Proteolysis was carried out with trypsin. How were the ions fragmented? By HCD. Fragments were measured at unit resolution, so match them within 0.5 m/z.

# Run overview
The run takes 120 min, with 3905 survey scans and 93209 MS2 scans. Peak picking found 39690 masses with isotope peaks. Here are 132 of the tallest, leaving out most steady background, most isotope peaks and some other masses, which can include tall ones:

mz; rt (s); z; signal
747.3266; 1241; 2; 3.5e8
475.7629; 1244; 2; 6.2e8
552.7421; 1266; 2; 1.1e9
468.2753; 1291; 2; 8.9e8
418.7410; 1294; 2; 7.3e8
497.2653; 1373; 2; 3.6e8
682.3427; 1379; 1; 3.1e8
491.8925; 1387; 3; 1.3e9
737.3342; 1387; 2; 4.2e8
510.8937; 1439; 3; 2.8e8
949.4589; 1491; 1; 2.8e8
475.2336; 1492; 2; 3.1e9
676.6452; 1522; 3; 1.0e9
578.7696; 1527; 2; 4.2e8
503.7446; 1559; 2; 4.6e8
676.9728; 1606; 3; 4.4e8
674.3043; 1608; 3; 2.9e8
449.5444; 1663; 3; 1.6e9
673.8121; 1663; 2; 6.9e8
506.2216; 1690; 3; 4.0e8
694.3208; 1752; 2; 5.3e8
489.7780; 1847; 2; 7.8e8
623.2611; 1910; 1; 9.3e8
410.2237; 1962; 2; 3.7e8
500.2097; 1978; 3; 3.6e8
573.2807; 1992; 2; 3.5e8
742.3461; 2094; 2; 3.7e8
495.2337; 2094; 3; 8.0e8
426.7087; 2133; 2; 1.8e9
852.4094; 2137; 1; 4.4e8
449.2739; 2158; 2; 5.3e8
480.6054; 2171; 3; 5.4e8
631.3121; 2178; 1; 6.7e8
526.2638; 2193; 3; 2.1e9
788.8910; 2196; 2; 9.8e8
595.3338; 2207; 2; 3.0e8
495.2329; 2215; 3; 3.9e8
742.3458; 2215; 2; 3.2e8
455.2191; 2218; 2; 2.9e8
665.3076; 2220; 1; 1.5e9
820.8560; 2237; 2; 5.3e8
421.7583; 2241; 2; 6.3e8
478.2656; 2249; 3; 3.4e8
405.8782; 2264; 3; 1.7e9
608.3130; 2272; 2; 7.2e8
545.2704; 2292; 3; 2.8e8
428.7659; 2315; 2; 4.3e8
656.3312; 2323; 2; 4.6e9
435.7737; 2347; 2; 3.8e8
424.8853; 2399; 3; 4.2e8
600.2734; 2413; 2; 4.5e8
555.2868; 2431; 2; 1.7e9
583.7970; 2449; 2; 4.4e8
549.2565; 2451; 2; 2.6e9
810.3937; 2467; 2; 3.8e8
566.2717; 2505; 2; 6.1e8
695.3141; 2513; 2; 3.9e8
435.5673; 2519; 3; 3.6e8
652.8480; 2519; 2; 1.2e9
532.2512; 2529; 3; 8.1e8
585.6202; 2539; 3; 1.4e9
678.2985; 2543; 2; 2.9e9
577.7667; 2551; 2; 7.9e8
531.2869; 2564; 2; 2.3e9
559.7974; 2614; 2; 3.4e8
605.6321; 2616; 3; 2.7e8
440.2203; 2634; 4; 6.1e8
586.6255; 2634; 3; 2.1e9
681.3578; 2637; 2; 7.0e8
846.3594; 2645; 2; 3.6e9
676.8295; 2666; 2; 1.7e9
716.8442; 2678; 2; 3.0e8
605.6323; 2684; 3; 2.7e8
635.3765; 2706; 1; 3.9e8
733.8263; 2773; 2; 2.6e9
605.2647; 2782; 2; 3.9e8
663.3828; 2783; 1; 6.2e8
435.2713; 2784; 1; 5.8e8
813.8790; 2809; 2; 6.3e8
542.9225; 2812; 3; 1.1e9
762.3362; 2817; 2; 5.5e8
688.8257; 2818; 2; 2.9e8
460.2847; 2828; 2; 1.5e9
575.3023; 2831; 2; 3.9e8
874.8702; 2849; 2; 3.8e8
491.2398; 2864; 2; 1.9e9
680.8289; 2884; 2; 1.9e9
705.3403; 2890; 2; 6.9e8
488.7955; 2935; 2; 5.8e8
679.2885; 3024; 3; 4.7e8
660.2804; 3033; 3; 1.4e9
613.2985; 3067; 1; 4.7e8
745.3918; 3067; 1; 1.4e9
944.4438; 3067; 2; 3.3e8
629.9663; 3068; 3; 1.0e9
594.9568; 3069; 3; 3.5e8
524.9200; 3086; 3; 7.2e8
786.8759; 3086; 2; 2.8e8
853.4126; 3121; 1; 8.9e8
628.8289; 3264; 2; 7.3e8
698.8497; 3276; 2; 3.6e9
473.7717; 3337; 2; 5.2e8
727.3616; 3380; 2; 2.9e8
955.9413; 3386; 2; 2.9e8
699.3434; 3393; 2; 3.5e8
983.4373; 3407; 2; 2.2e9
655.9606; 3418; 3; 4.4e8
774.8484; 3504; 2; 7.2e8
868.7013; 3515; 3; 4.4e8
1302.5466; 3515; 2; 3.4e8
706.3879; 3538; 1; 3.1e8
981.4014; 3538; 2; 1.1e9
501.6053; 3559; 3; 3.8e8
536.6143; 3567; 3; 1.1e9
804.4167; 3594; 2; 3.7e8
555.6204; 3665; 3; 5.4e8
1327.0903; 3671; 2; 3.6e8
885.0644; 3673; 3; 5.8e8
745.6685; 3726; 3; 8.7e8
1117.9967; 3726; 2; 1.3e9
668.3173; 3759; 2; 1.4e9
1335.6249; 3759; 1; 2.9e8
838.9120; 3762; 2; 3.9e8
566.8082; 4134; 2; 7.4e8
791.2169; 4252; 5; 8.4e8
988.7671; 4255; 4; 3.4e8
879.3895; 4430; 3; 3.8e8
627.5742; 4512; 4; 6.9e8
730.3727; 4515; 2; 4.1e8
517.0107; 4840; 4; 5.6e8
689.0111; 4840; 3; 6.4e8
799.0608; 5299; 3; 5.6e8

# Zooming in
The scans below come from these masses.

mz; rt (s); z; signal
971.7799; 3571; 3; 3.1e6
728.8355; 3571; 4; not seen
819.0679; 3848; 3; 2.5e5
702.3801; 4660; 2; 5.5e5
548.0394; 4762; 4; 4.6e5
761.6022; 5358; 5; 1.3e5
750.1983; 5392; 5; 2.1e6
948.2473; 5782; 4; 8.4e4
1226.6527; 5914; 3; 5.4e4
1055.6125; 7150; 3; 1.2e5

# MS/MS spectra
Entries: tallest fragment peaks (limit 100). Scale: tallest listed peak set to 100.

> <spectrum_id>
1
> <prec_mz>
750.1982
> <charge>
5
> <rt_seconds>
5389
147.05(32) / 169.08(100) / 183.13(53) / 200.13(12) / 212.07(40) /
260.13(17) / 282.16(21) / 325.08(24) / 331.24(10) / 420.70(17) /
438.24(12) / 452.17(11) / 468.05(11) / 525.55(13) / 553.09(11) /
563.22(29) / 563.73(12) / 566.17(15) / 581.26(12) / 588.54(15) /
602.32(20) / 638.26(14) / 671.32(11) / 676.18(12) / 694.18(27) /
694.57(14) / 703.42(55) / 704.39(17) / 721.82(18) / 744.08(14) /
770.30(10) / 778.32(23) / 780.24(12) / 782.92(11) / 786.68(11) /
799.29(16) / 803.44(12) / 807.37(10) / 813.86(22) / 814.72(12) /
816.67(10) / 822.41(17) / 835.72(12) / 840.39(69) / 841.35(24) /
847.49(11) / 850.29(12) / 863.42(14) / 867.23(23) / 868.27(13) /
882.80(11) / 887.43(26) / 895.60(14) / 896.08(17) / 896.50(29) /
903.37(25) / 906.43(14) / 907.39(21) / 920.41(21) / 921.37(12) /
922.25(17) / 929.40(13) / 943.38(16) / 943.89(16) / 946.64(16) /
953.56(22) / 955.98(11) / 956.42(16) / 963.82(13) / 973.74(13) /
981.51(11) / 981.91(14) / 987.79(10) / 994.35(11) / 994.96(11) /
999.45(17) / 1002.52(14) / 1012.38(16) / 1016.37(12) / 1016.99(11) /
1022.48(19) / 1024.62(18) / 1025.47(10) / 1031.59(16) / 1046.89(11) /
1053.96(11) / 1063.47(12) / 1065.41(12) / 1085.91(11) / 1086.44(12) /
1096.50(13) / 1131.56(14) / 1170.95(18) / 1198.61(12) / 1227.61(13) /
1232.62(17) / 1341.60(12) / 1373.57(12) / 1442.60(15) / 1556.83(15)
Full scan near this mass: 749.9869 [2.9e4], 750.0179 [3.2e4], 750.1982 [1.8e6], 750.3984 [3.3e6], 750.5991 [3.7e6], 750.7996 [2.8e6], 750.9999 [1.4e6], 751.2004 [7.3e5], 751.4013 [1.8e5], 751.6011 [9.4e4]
Explained peaks: 147.05 is y1, 260.13 is y2, 602.32 is y5, 703.42 is y6, 840.39 is y7, 420.70 is y7++, 953.56 is y8, 1024.62 is y9, 1341.60 is y12, 671.32 is y12++, 1442.60 is y13, 721.82 is y13++, 1232.62 is y22++, 169.08 is b2, 282.16 is b3, 1096.50 is b20++, 822.41 is y7-H2O or y22+++, 981.51 is y26+++ or y18-H2O++, 704.39 is y6 13C, 841.35 is y7 13C, 1025.47 is y9 13C
Proposed sequence: APLPNLEALHQVEIELSEHALTTDTAIHTDNLLK
Estimated confidence: near certain

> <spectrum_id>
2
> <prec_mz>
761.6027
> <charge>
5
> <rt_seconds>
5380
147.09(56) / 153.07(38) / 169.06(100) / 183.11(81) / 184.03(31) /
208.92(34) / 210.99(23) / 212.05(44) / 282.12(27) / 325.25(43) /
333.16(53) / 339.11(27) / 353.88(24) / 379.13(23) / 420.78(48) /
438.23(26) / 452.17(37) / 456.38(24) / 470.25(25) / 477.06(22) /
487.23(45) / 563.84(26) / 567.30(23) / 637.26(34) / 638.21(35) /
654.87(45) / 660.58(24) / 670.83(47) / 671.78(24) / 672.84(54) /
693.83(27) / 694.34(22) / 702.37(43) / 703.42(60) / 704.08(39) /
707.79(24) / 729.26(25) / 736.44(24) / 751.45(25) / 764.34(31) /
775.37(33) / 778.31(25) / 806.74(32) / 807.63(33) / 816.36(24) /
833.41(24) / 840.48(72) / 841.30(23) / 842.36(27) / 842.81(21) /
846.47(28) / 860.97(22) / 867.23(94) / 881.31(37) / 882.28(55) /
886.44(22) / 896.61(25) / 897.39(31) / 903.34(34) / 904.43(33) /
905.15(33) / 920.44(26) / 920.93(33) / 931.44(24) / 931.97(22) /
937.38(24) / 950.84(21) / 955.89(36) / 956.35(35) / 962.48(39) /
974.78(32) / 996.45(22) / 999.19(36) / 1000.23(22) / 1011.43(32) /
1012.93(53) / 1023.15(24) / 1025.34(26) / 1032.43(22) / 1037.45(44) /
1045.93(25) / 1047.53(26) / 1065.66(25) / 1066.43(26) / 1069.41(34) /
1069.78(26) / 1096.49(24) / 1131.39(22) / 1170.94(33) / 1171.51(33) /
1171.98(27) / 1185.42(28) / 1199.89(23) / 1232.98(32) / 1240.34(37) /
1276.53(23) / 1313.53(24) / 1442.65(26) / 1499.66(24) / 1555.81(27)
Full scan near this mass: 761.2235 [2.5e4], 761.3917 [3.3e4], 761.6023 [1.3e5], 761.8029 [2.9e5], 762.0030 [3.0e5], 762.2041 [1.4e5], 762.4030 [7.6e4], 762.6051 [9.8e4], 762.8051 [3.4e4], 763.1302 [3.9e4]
Explained peaks: 147.09 is y1, 487.23 is y4, 703.42 is y6, 840.48 is y7, 420.78 is y7++, 1442.65 is y13, 1555.81 is y14, 1047.53 is y19++, 1232.98 is y22++, 962.48 is y25+++, 1499.66 is y26++, 169.06 is b2, 282.12 is b3, 379.13 is b4, 670.83 is b12++, 956.35 is b17++, 470.25 is y4-NH3, 1096.49 is b10-NH3, 841.30 is y7 13C
Proposed sequence: APLPNLEALH[Carbamidomethyl]QVEIELSEHALTTDTAIHTDNLLK
Estimated confidence: long shot
Alternative assignments: APLPNLE[Carbamidomethyl]ALHQVEIELSEHALTTDTAIHTDNLLK (long shot)
The peaks do not settle the modification site.

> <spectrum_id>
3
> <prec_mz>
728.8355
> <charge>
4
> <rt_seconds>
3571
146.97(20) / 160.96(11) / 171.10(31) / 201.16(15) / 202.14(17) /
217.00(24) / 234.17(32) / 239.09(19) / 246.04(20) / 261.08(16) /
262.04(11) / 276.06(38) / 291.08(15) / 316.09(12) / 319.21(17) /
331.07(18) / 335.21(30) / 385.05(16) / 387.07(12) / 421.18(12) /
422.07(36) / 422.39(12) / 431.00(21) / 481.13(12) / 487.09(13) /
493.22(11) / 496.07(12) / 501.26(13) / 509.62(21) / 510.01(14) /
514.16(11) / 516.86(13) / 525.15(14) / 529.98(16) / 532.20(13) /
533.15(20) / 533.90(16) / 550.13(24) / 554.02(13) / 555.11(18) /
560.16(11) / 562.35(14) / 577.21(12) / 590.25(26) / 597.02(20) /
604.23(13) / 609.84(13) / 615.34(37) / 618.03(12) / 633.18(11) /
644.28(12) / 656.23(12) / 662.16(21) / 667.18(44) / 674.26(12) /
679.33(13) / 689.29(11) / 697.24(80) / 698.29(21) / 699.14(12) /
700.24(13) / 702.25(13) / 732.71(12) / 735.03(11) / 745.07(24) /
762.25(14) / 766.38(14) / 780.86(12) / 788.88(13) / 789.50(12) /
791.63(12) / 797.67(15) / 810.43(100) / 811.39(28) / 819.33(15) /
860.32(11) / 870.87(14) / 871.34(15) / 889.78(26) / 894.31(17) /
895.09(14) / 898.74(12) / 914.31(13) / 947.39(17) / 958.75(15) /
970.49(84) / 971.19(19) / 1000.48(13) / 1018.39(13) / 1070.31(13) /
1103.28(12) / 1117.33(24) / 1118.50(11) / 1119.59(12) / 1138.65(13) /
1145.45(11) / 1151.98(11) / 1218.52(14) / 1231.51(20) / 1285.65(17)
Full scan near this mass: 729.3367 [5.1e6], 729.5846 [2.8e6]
Explained peaks: 146.97 is y1, 234.17 is y2, 335.21 is y3, 422.07 is y4, 550.13 is y5, 276.06 is y5++, 697.24 is y6, 810.43 is y7, 970.49 is y8, 1231.51 is y10, 385.05 is b3, 615.34 is b5, 762.25 is b6, 819.33 is b7, 947.39 is b8, 1018.39 is b9, 509.62 is b9++, 1218.52 is b11, 609.84 is b11++, 667.18 is b12++, 239.09 is b2-H2O, 532.20 is y5-H2O or b14+++, 898.74 is y15++ or b16++, 1117.33 is y9 or b10, 698.29 is y6 13C, 811.39 is y7 13C
Proposed sequence: KQQDDFGKAVTDC[Carbamidomethyl]TSNFC[Carbamidomethyl]LFQSTSK
Estimated confidence: near certain

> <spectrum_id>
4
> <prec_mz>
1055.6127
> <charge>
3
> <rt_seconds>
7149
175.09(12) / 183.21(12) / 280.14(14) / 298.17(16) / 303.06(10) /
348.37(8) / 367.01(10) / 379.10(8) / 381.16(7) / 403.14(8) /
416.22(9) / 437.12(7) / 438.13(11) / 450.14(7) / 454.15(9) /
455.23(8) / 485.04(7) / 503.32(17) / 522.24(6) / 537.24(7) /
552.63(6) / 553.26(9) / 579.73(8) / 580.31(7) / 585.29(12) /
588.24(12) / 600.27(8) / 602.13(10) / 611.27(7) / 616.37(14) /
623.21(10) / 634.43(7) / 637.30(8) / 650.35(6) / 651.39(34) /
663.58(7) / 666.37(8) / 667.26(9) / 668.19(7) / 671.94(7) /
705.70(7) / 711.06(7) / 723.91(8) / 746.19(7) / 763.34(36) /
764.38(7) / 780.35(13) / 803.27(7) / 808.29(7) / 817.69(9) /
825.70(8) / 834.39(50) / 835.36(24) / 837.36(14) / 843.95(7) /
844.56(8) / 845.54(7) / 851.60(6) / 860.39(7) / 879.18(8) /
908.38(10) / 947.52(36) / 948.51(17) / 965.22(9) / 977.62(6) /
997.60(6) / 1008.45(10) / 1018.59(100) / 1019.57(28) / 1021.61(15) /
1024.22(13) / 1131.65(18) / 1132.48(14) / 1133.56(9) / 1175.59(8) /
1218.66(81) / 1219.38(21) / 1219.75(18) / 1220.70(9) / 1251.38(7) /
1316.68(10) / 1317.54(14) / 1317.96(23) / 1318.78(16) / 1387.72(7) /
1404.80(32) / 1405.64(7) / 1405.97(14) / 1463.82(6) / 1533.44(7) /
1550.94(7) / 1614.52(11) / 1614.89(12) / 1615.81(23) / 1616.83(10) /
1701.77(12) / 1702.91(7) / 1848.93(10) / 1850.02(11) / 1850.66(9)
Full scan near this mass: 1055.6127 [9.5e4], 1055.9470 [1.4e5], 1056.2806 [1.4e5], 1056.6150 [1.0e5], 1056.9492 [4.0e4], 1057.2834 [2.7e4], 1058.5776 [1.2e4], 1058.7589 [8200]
Explained peaks: 175.09 is y1, 303.06 is y3, 416.22 is y4, 503.32 is y5, 616.37 is y6, 763.34 is y7, 834.39 is y8, 947.52 is y9, 1018.59 is y10, 1131.65 is y11, 1218.66 is y12, 1404.80 is y14, 1614.89 is y16, 851.60 is y17++, 1848.93 is y18, 537.24 is b5, 651.39 is b6, 553.26 is b10++, 1316.68 is b12, 1463.82 is b13, 1550.94 is b14, 1387.72 is y14-NH3, 965.22 is b18-H2O++, 764.38 is y7 13C, 835.36 is y8 13C, 948.51 is y9 13C, 1019.57 is y10 13C, 1132.48 is y11 13C, 1405.64 is y14 13C, 1850.02 is y18 13C
Proposed sequence: [Gln->pyro-Glu]-QLALKNPNKNVIFSPLSVSIALAFLSLGAR
Estimated confidence: near certain

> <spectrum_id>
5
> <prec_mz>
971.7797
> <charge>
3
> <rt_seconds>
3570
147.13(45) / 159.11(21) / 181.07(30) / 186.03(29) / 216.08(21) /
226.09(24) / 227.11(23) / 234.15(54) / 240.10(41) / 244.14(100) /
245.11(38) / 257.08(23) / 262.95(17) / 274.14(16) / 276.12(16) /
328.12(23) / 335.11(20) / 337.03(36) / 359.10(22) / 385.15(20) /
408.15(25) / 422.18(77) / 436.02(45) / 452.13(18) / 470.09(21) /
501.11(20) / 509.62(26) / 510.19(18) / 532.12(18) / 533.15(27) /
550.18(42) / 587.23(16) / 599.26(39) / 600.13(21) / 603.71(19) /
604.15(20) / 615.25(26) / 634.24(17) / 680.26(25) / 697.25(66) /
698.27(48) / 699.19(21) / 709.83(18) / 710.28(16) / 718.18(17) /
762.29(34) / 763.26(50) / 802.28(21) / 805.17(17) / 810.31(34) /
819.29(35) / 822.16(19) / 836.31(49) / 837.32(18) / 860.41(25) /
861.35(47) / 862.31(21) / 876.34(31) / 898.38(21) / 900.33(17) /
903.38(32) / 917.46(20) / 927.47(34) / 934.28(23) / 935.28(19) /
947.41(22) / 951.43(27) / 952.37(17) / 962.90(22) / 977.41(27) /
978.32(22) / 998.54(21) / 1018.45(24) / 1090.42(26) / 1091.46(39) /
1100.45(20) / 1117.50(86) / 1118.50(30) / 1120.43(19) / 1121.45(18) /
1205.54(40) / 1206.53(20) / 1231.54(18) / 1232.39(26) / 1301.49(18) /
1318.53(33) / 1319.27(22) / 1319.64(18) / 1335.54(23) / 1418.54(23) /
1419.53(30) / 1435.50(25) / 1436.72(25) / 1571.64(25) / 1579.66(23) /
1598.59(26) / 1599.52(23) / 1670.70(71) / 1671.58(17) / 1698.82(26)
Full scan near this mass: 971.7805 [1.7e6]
Explained peaks: 147.13 is y1, 234.15 is y2, 335.11 is y3, 422.18 is y4, 550.18 is y5, 697.25 is y6, 810.31 is y7, 1231.54 is y10, 1318.53 is y11, 1419.53 is y12, 710.28 is y12++, 1579.66 is y13, 805.17 is y21+++, 257.08 is b2, 385.15 is b3, 615.25 is b5, 762.29 is b6, 819.29 is b7, 947.41 is b8, 1018.45 is b9, 509.62 is b9++, 599.26 is b16+++, 216.08 is y2-H2O, 533.15 is y5-NH3, 680.26 is y6-NH3, 1301.49 is y11-NH3, 240.10 is b2-NH3, 802.28 is b7-NH3, 962.90 is b17-H2O++, 587.23 is a5, 898.38 is b16++ or y15++, 1100.45 is b10-NH3 or y9-NH3, 1117.50 is y9 or b10
Proposed sequence: KQQDDFGKAVTDC[Carbamidomethyl]TSNFC[Carbamidomethyl]LFQSTSK isolated at M+1
Estimated confidence: near certain

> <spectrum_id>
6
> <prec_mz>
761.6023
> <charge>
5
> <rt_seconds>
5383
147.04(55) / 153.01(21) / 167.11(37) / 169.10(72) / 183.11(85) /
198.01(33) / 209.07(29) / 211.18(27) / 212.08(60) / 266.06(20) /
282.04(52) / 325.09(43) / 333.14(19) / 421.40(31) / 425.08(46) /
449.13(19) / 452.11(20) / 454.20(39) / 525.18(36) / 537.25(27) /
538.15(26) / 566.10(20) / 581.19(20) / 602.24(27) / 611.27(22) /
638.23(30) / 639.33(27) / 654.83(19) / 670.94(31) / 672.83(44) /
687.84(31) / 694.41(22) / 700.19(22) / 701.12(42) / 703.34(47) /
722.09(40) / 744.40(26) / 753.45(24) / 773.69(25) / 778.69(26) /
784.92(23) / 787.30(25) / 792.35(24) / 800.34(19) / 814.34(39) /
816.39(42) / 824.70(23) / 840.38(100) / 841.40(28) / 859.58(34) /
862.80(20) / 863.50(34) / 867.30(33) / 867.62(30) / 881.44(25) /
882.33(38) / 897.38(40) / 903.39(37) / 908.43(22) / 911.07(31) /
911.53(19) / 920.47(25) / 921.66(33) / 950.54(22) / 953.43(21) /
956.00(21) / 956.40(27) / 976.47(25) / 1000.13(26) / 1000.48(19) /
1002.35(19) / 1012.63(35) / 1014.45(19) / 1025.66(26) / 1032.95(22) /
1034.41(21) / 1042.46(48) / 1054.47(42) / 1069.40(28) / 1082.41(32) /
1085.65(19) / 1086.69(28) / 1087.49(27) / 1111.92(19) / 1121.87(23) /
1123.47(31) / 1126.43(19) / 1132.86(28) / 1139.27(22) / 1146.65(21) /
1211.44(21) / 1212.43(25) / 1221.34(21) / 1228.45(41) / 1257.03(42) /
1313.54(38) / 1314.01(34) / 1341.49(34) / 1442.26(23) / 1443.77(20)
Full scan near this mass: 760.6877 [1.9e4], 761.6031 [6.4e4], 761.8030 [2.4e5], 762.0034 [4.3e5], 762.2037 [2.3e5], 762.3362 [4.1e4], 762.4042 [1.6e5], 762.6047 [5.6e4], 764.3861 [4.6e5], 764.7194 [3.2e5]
Explained peaks: no ion series assigned
Proposed sequence: no peptide assigned

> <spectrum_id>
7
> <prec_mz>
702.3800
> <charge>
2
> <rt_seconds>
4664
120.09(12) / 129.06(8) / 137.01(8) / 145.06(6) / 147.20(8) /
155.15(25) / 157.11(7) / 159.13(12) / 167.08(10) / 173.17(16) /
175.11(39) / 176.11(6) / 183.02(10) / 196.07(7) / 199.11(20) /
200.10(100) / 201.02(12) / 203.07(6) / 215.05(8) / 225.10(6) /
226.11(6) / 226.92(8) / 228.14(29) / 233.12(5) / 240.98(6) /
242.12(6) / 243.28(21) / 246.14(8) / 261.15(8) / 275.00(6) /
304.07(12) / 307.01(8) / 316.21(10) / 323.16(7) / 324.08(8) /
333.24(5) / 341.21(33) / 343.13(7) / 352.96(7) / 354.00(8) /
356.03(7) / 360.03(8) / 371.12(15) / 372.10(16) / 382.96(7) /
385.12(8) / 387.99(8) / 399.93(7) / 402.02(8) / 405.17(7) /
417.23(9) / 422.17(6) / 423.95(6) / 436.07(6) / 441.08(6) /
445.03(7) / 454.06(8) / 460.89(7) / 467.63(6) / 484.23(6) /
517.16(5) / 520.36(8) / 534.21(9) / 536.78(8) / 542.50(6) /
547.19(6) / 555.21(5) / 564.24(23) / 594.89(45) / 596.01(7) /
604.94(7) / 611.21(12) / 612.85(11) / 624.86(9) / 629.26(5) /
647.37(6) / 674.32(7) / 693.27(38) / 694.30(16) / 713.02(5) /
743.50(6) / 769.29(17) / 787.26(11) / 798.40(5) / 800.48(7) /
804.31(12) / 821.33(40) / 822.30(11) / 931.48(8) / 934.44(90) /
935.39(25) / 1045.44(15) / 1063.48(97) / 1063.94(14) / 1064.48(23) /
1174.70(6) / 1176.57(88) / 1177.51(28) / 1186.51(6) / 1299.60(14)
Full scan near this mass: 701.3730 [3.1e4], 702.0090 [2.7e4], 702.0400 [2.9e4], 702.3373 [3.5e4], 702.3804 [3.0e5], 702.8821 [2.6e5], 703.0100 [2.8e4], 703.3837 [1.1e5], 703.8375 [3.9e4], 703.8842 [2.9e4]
Explained peaks: 175.11 is y1, 304.07 is y2, 417.23 is y3, 564.24 is y4, 693.27 is y5, 821.33 is y6, 934.44 is y7, 1063.48 is y8, 1176.57 is y9, 228.14 is b2, 341.21 is b3, 157.11 is y1-H2O, 547.19 is y4-NH3, 804.31 is y6-NH3, 1045.44 is y8-H2O, 323.16 is b3-H2O, 324.08 is b3-NH3, 200.10 is a2, 120.09 is imm(F), 822.30 is y6 13C, 935.39 is y7 13C, 1177.51 is y9 13C
Proposed sequence: NLLELQEFIER
Estimated confidence: near certain

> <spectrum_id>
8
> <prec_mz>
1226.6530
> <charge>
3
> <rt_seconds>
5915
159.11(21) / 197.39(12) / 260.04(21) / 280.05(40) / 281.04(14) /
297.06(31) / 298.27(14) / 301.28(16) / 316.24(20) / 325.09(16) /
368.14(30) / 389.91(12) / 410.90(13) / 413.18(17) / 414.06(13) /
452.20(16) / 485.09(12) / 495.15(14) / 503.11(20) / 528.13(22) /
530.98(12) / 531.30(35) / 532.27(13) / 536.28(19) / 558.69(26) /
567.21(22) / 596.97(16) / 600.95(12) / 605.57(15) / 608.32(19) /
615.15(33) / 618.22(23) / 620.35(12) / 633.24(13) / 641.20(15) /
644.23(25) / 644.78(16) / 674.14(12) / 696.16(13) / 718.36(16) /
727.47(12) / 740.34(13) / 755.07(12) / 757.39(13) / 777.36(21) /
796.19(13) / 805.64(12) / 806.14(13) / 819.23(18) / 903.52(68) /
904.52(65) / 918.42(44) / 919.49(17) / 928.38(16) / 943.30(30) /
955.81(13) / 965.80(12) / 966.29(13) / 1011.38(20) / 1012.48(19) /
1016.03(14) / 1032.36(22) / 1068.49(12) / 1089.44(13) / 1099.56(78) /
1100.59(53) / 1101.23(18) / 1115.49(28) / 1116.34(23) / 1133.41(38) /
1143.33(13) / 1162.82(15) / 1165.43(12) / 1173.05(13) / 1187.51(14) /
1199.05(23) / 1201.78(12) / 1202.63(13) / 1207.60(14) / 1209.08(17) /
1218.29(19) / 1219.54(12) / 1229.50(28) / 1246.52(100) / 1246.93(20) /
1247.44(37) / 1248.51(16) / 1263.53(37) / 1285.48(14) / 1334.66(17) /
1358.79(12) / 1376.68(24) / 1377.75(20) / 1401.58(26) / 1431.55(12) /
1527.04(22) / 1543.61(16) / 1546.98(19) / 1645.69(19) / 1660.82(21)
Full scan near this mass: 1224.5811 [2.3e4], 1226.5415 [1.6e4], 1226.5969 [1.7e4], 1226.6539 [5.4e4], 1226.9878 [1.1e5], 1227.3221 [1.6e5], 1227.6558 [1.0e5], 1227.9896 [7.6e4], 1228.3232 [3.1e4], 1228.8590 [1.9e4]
Explained peaks: 260.04 is y2, 536.28 is y4, 368.14 is y6++, 903.52 is y8, 452.20 is y8++, 1099.56 is y10, 1376.68 is y12, 1660.82 is y15, 1068.49 is y19++, 819.23 is b7, 918.42 is b8, 1032.36 is b9, 1133.41 is b10, 567.21 is b10++, 1246.52 is b11, 1543.61 is b14, 1209.08 is b22++, 718.36 is y6-NH3, 1229.50 is b11-NH3, 633.24 is a5, 919.49 is b8 13C, 1100.59 is y10 13C, 1377.75 is y12 13C
Proposed sequence: HYISC[Carbamidomethyl]SAVNTLPSIIFTINGINYPVPAQAYILK
Estimated confidence: near certain

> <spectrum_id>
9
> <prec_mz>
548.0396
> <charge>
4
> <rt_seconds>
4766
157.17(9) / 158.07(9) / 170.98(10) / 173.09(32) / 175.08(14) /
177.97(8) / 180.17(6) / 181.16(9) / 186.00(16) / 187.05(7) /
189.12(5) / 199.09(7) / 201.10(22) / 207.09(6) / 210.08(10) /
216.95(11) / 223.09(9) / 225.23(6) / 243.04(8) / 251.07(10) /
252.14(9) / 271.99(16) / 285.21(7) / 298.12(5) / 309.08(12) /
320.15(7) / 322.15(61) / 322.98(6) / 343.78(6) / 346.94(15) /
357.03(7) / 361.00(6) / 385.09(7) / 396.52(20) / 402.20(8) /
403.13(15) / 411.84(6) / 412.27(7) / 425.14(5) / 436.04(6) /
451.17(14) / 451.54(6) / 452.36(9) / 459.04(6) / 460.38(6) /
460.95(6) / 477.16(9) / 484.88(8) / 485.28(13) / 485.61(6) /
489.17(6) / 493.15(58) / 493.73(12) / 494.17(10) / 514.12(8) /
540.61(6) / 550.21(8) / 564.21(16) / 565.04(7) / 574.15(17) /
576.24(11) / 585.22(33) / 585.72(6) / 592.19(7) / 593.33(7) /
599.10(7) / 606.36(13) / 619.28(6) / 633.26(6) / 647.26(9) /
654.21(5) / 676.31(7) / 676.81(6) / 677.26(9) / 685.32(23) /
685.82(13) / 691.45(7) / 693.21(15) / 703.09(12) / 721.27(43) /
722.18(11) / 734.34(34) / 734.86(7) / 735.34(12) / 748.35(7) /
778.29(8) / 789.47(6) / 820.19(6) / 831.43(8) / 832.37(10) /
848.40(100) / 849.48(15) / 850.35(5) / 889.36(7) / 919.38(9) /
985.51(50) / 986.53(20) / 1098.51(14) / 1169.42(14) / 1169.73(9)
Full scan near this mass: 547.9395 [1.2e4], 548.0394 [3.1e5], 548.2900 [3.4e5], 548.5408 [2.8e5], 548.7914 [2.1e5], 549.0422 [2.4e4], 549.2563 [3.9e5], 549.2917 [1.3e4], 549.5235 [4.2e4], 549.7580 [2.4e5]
Explained peaks: 175.08 is y1, 322.15 is y2, 451.17 is y3, 564.21 is y4, 677.26 is y5, 734.34 is y6, 848.40 is y7, 985.51 is y8, 493.15 is y8++, 1098.51 is y9, 1169.73 is y10, 585.22 is y10++, 685.32 is y12++, 734.86 is y13++, 216.95 is b2, 402.20 is b4, 574.15 is b6, 721.27 is b7, 158.07 is y1-NH3, 199.09 is b2-H2O, 385.09 is b4-NH3, 889.36 is b9-H2O, 189.12 is a2, 693.21 is a7, 565.04 is y4 13C, 722.18 is b7 13C, 849.48 is y7 13C, 986.53 is y8 13C
Proposed sequence: TDGKGDFVSLALHNGLLEFR
Estimated confidence: near certain

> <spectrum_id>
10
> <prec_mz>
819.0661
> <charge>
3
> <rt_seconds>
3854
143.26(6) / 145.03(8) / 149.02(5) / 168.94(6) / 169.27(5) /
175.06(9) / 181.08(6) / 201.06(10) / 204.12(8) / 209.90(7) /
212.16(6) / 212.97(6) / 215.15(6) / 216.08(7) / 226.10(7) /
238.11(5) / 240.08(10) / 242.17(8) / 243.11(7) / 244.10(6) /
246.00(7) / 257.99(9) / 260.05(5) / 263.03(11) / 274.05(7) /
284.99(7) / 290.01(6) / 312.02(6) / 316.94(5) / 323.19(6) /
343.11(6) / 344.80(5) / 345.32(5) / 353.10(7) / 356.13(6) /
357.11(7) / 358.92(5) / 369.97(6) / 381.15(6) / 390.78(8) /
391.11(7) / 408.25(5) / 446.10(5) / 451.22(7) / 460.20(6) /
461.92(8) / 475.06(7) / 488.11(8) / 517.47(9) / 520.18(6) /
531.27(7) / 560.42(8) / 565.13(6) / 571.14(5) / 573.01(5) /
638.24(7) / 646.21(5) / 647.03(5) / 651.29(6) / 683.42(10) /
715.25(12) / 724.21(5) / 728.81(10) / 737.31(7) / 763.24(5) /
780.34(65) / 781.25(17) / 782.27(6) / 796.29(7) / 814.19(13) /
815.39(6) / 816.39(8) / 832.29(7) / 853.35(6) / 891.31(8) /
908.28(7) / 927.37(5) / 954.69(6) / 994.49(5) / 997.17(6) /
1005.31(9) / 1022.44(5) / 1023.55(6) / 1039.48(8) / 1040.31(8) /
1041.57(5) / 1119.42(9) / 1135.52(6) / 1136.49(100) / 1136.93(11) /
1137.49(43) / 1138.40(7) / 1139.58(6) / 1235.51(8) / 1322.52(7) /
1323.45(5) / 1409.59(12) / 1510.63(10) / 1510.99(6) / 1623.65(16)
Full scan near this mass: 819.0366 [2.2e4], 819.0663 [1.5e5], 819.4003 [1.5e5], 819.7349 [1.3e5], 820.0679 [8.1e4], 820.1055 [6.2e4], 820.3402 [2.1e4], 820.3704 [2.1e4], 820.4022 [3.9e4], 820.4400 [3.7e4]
Explained peaks: 175.06 is y1, 312.02 is y2, 683.42 is y5, 780.34 is y6, 390.78 is y6++, 1039.48 is y8, 520.18 is y8++, 1136.49 is y9, 1235.51 is y10, 1322.52 is y11, 1409.59 is y12, 1510.63 is y13, 1623.65 is y14, 263.03 is b2, 565.13 is b6, 832.29 is b9, 1022.44 is y8-NH3, 1119.42 is y9-NH3, 715.25 is b8-H2O, 927.37 is b10-H2O, 781.25 is y6 13C, 1323.45 is y11 13C
Proposed sequence: FDTGSGPAVLTSSVPMQPGQWHR
Estimated confidence: near certain

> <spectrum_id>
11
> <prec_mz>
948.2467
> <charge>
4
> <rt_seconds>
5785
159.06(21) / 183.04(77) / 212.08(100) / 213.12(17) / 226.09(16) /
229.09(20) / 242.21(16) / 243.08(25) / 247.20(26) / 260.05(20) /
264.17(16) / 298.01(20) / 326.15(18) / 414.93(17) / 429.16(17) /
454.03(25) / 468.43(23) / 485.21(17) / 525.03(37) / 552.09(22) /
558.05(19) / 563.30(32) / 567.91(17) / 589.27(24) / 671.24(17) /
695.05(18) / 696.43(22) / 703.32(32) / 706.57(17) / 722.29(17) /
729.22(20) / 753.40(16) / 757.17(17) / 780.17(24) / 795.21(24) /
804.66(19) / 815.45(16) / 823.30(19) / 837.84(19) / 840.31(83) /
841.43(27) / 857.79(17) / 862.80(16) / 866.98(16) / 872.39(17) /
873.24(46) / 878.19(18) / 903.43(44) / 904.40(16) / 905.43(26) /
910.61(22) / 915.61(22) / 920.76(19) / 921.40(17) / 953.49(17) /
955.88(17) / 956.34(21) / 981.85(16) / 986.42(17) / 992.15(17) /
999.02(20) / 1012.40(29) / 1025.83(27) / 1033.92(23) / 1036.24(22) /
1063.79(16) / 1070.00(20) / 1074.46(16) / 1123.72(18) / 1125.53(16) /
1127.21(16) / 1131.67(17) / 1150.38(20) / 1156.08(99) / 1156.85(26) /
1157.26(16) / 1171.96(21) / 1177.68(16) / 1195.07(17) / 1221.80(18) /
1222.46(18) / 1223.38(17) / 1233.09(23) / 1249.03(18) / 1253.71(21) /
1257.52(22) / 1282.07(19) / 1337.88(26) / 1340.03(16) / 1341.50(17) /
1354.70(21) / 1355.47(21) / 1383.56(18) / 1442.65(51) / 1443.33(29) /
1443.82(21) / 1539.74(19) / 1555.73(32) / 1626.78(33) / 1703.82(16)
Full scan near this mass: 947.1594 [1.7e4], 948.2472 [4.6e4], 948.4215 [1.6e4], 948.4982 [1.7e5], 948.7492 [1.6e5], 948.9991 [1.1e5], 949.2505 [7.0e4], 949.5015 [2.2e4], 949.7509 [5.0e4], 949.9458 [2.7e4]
Explained peaks: 260.05 is y2, 703.32 is y6, 840.31 is y7, 953.49 is y8, 1125.53 is y10, 563.30 is y10++, 1341.50 is y12, 671.24 is y12++, 1442.65 is y13, 1555.73 is y14, 1626.78 is y15, 1233.09 is y22++, 1282.07 is y23++, 1156.08 is y31+++, 212.08 is b2, 1383.56 is b25++, 243.08 is y2-NH3, 823.30 is y7-NH3, 722.29 is b19+++ or y13++, 841.43 is y7 13C
Proposed sequence: [Carbamyl]-APLPNLEALHQVEIELSEHALTTDTAIHTDNLLK
Estimated confidence: long shot

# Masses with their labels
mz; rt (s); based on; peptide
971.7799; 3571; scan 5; KQQDDFGKAVTDC[Carbamidomethyl]TSNFC[Carbamidomethyl]LFQSTSK isolated at M+1
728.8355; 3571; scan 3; KQQDDFGKAVTDC[Carbamidomethyl]TSNFC[Carbamidomethyl]LFQSTSK
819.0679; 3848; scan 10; FDTGSGPAVLTSSVPMQPGQWHR
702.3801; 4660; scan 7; NLLELQEFIER
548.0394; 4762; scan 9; TDGKGDFVSLALHNGLLEFR
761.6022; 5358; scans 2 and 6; APLPNLEALH[Carbamidomethyl]QVEIELSEHALTTDTAIHTDNLLK (only a guess)
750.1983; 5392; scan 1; APLPNLEALHQVEIELSEHALTTDTAIHTDNLLK
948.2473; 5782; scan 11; [Carbamyl]-APLPNLEALHQVEIELSEHALTTDTAIHTDNLLK (only a guess)
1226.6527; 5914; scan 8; HYISC[Carbamidomethyl]SAVNTLPSIIFTINGINYPVPAQAYILK
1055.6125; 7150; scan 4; [Gln->pyro-Glu]-QLALKNPNKNVIFSPLSVSIALAFLSLGAR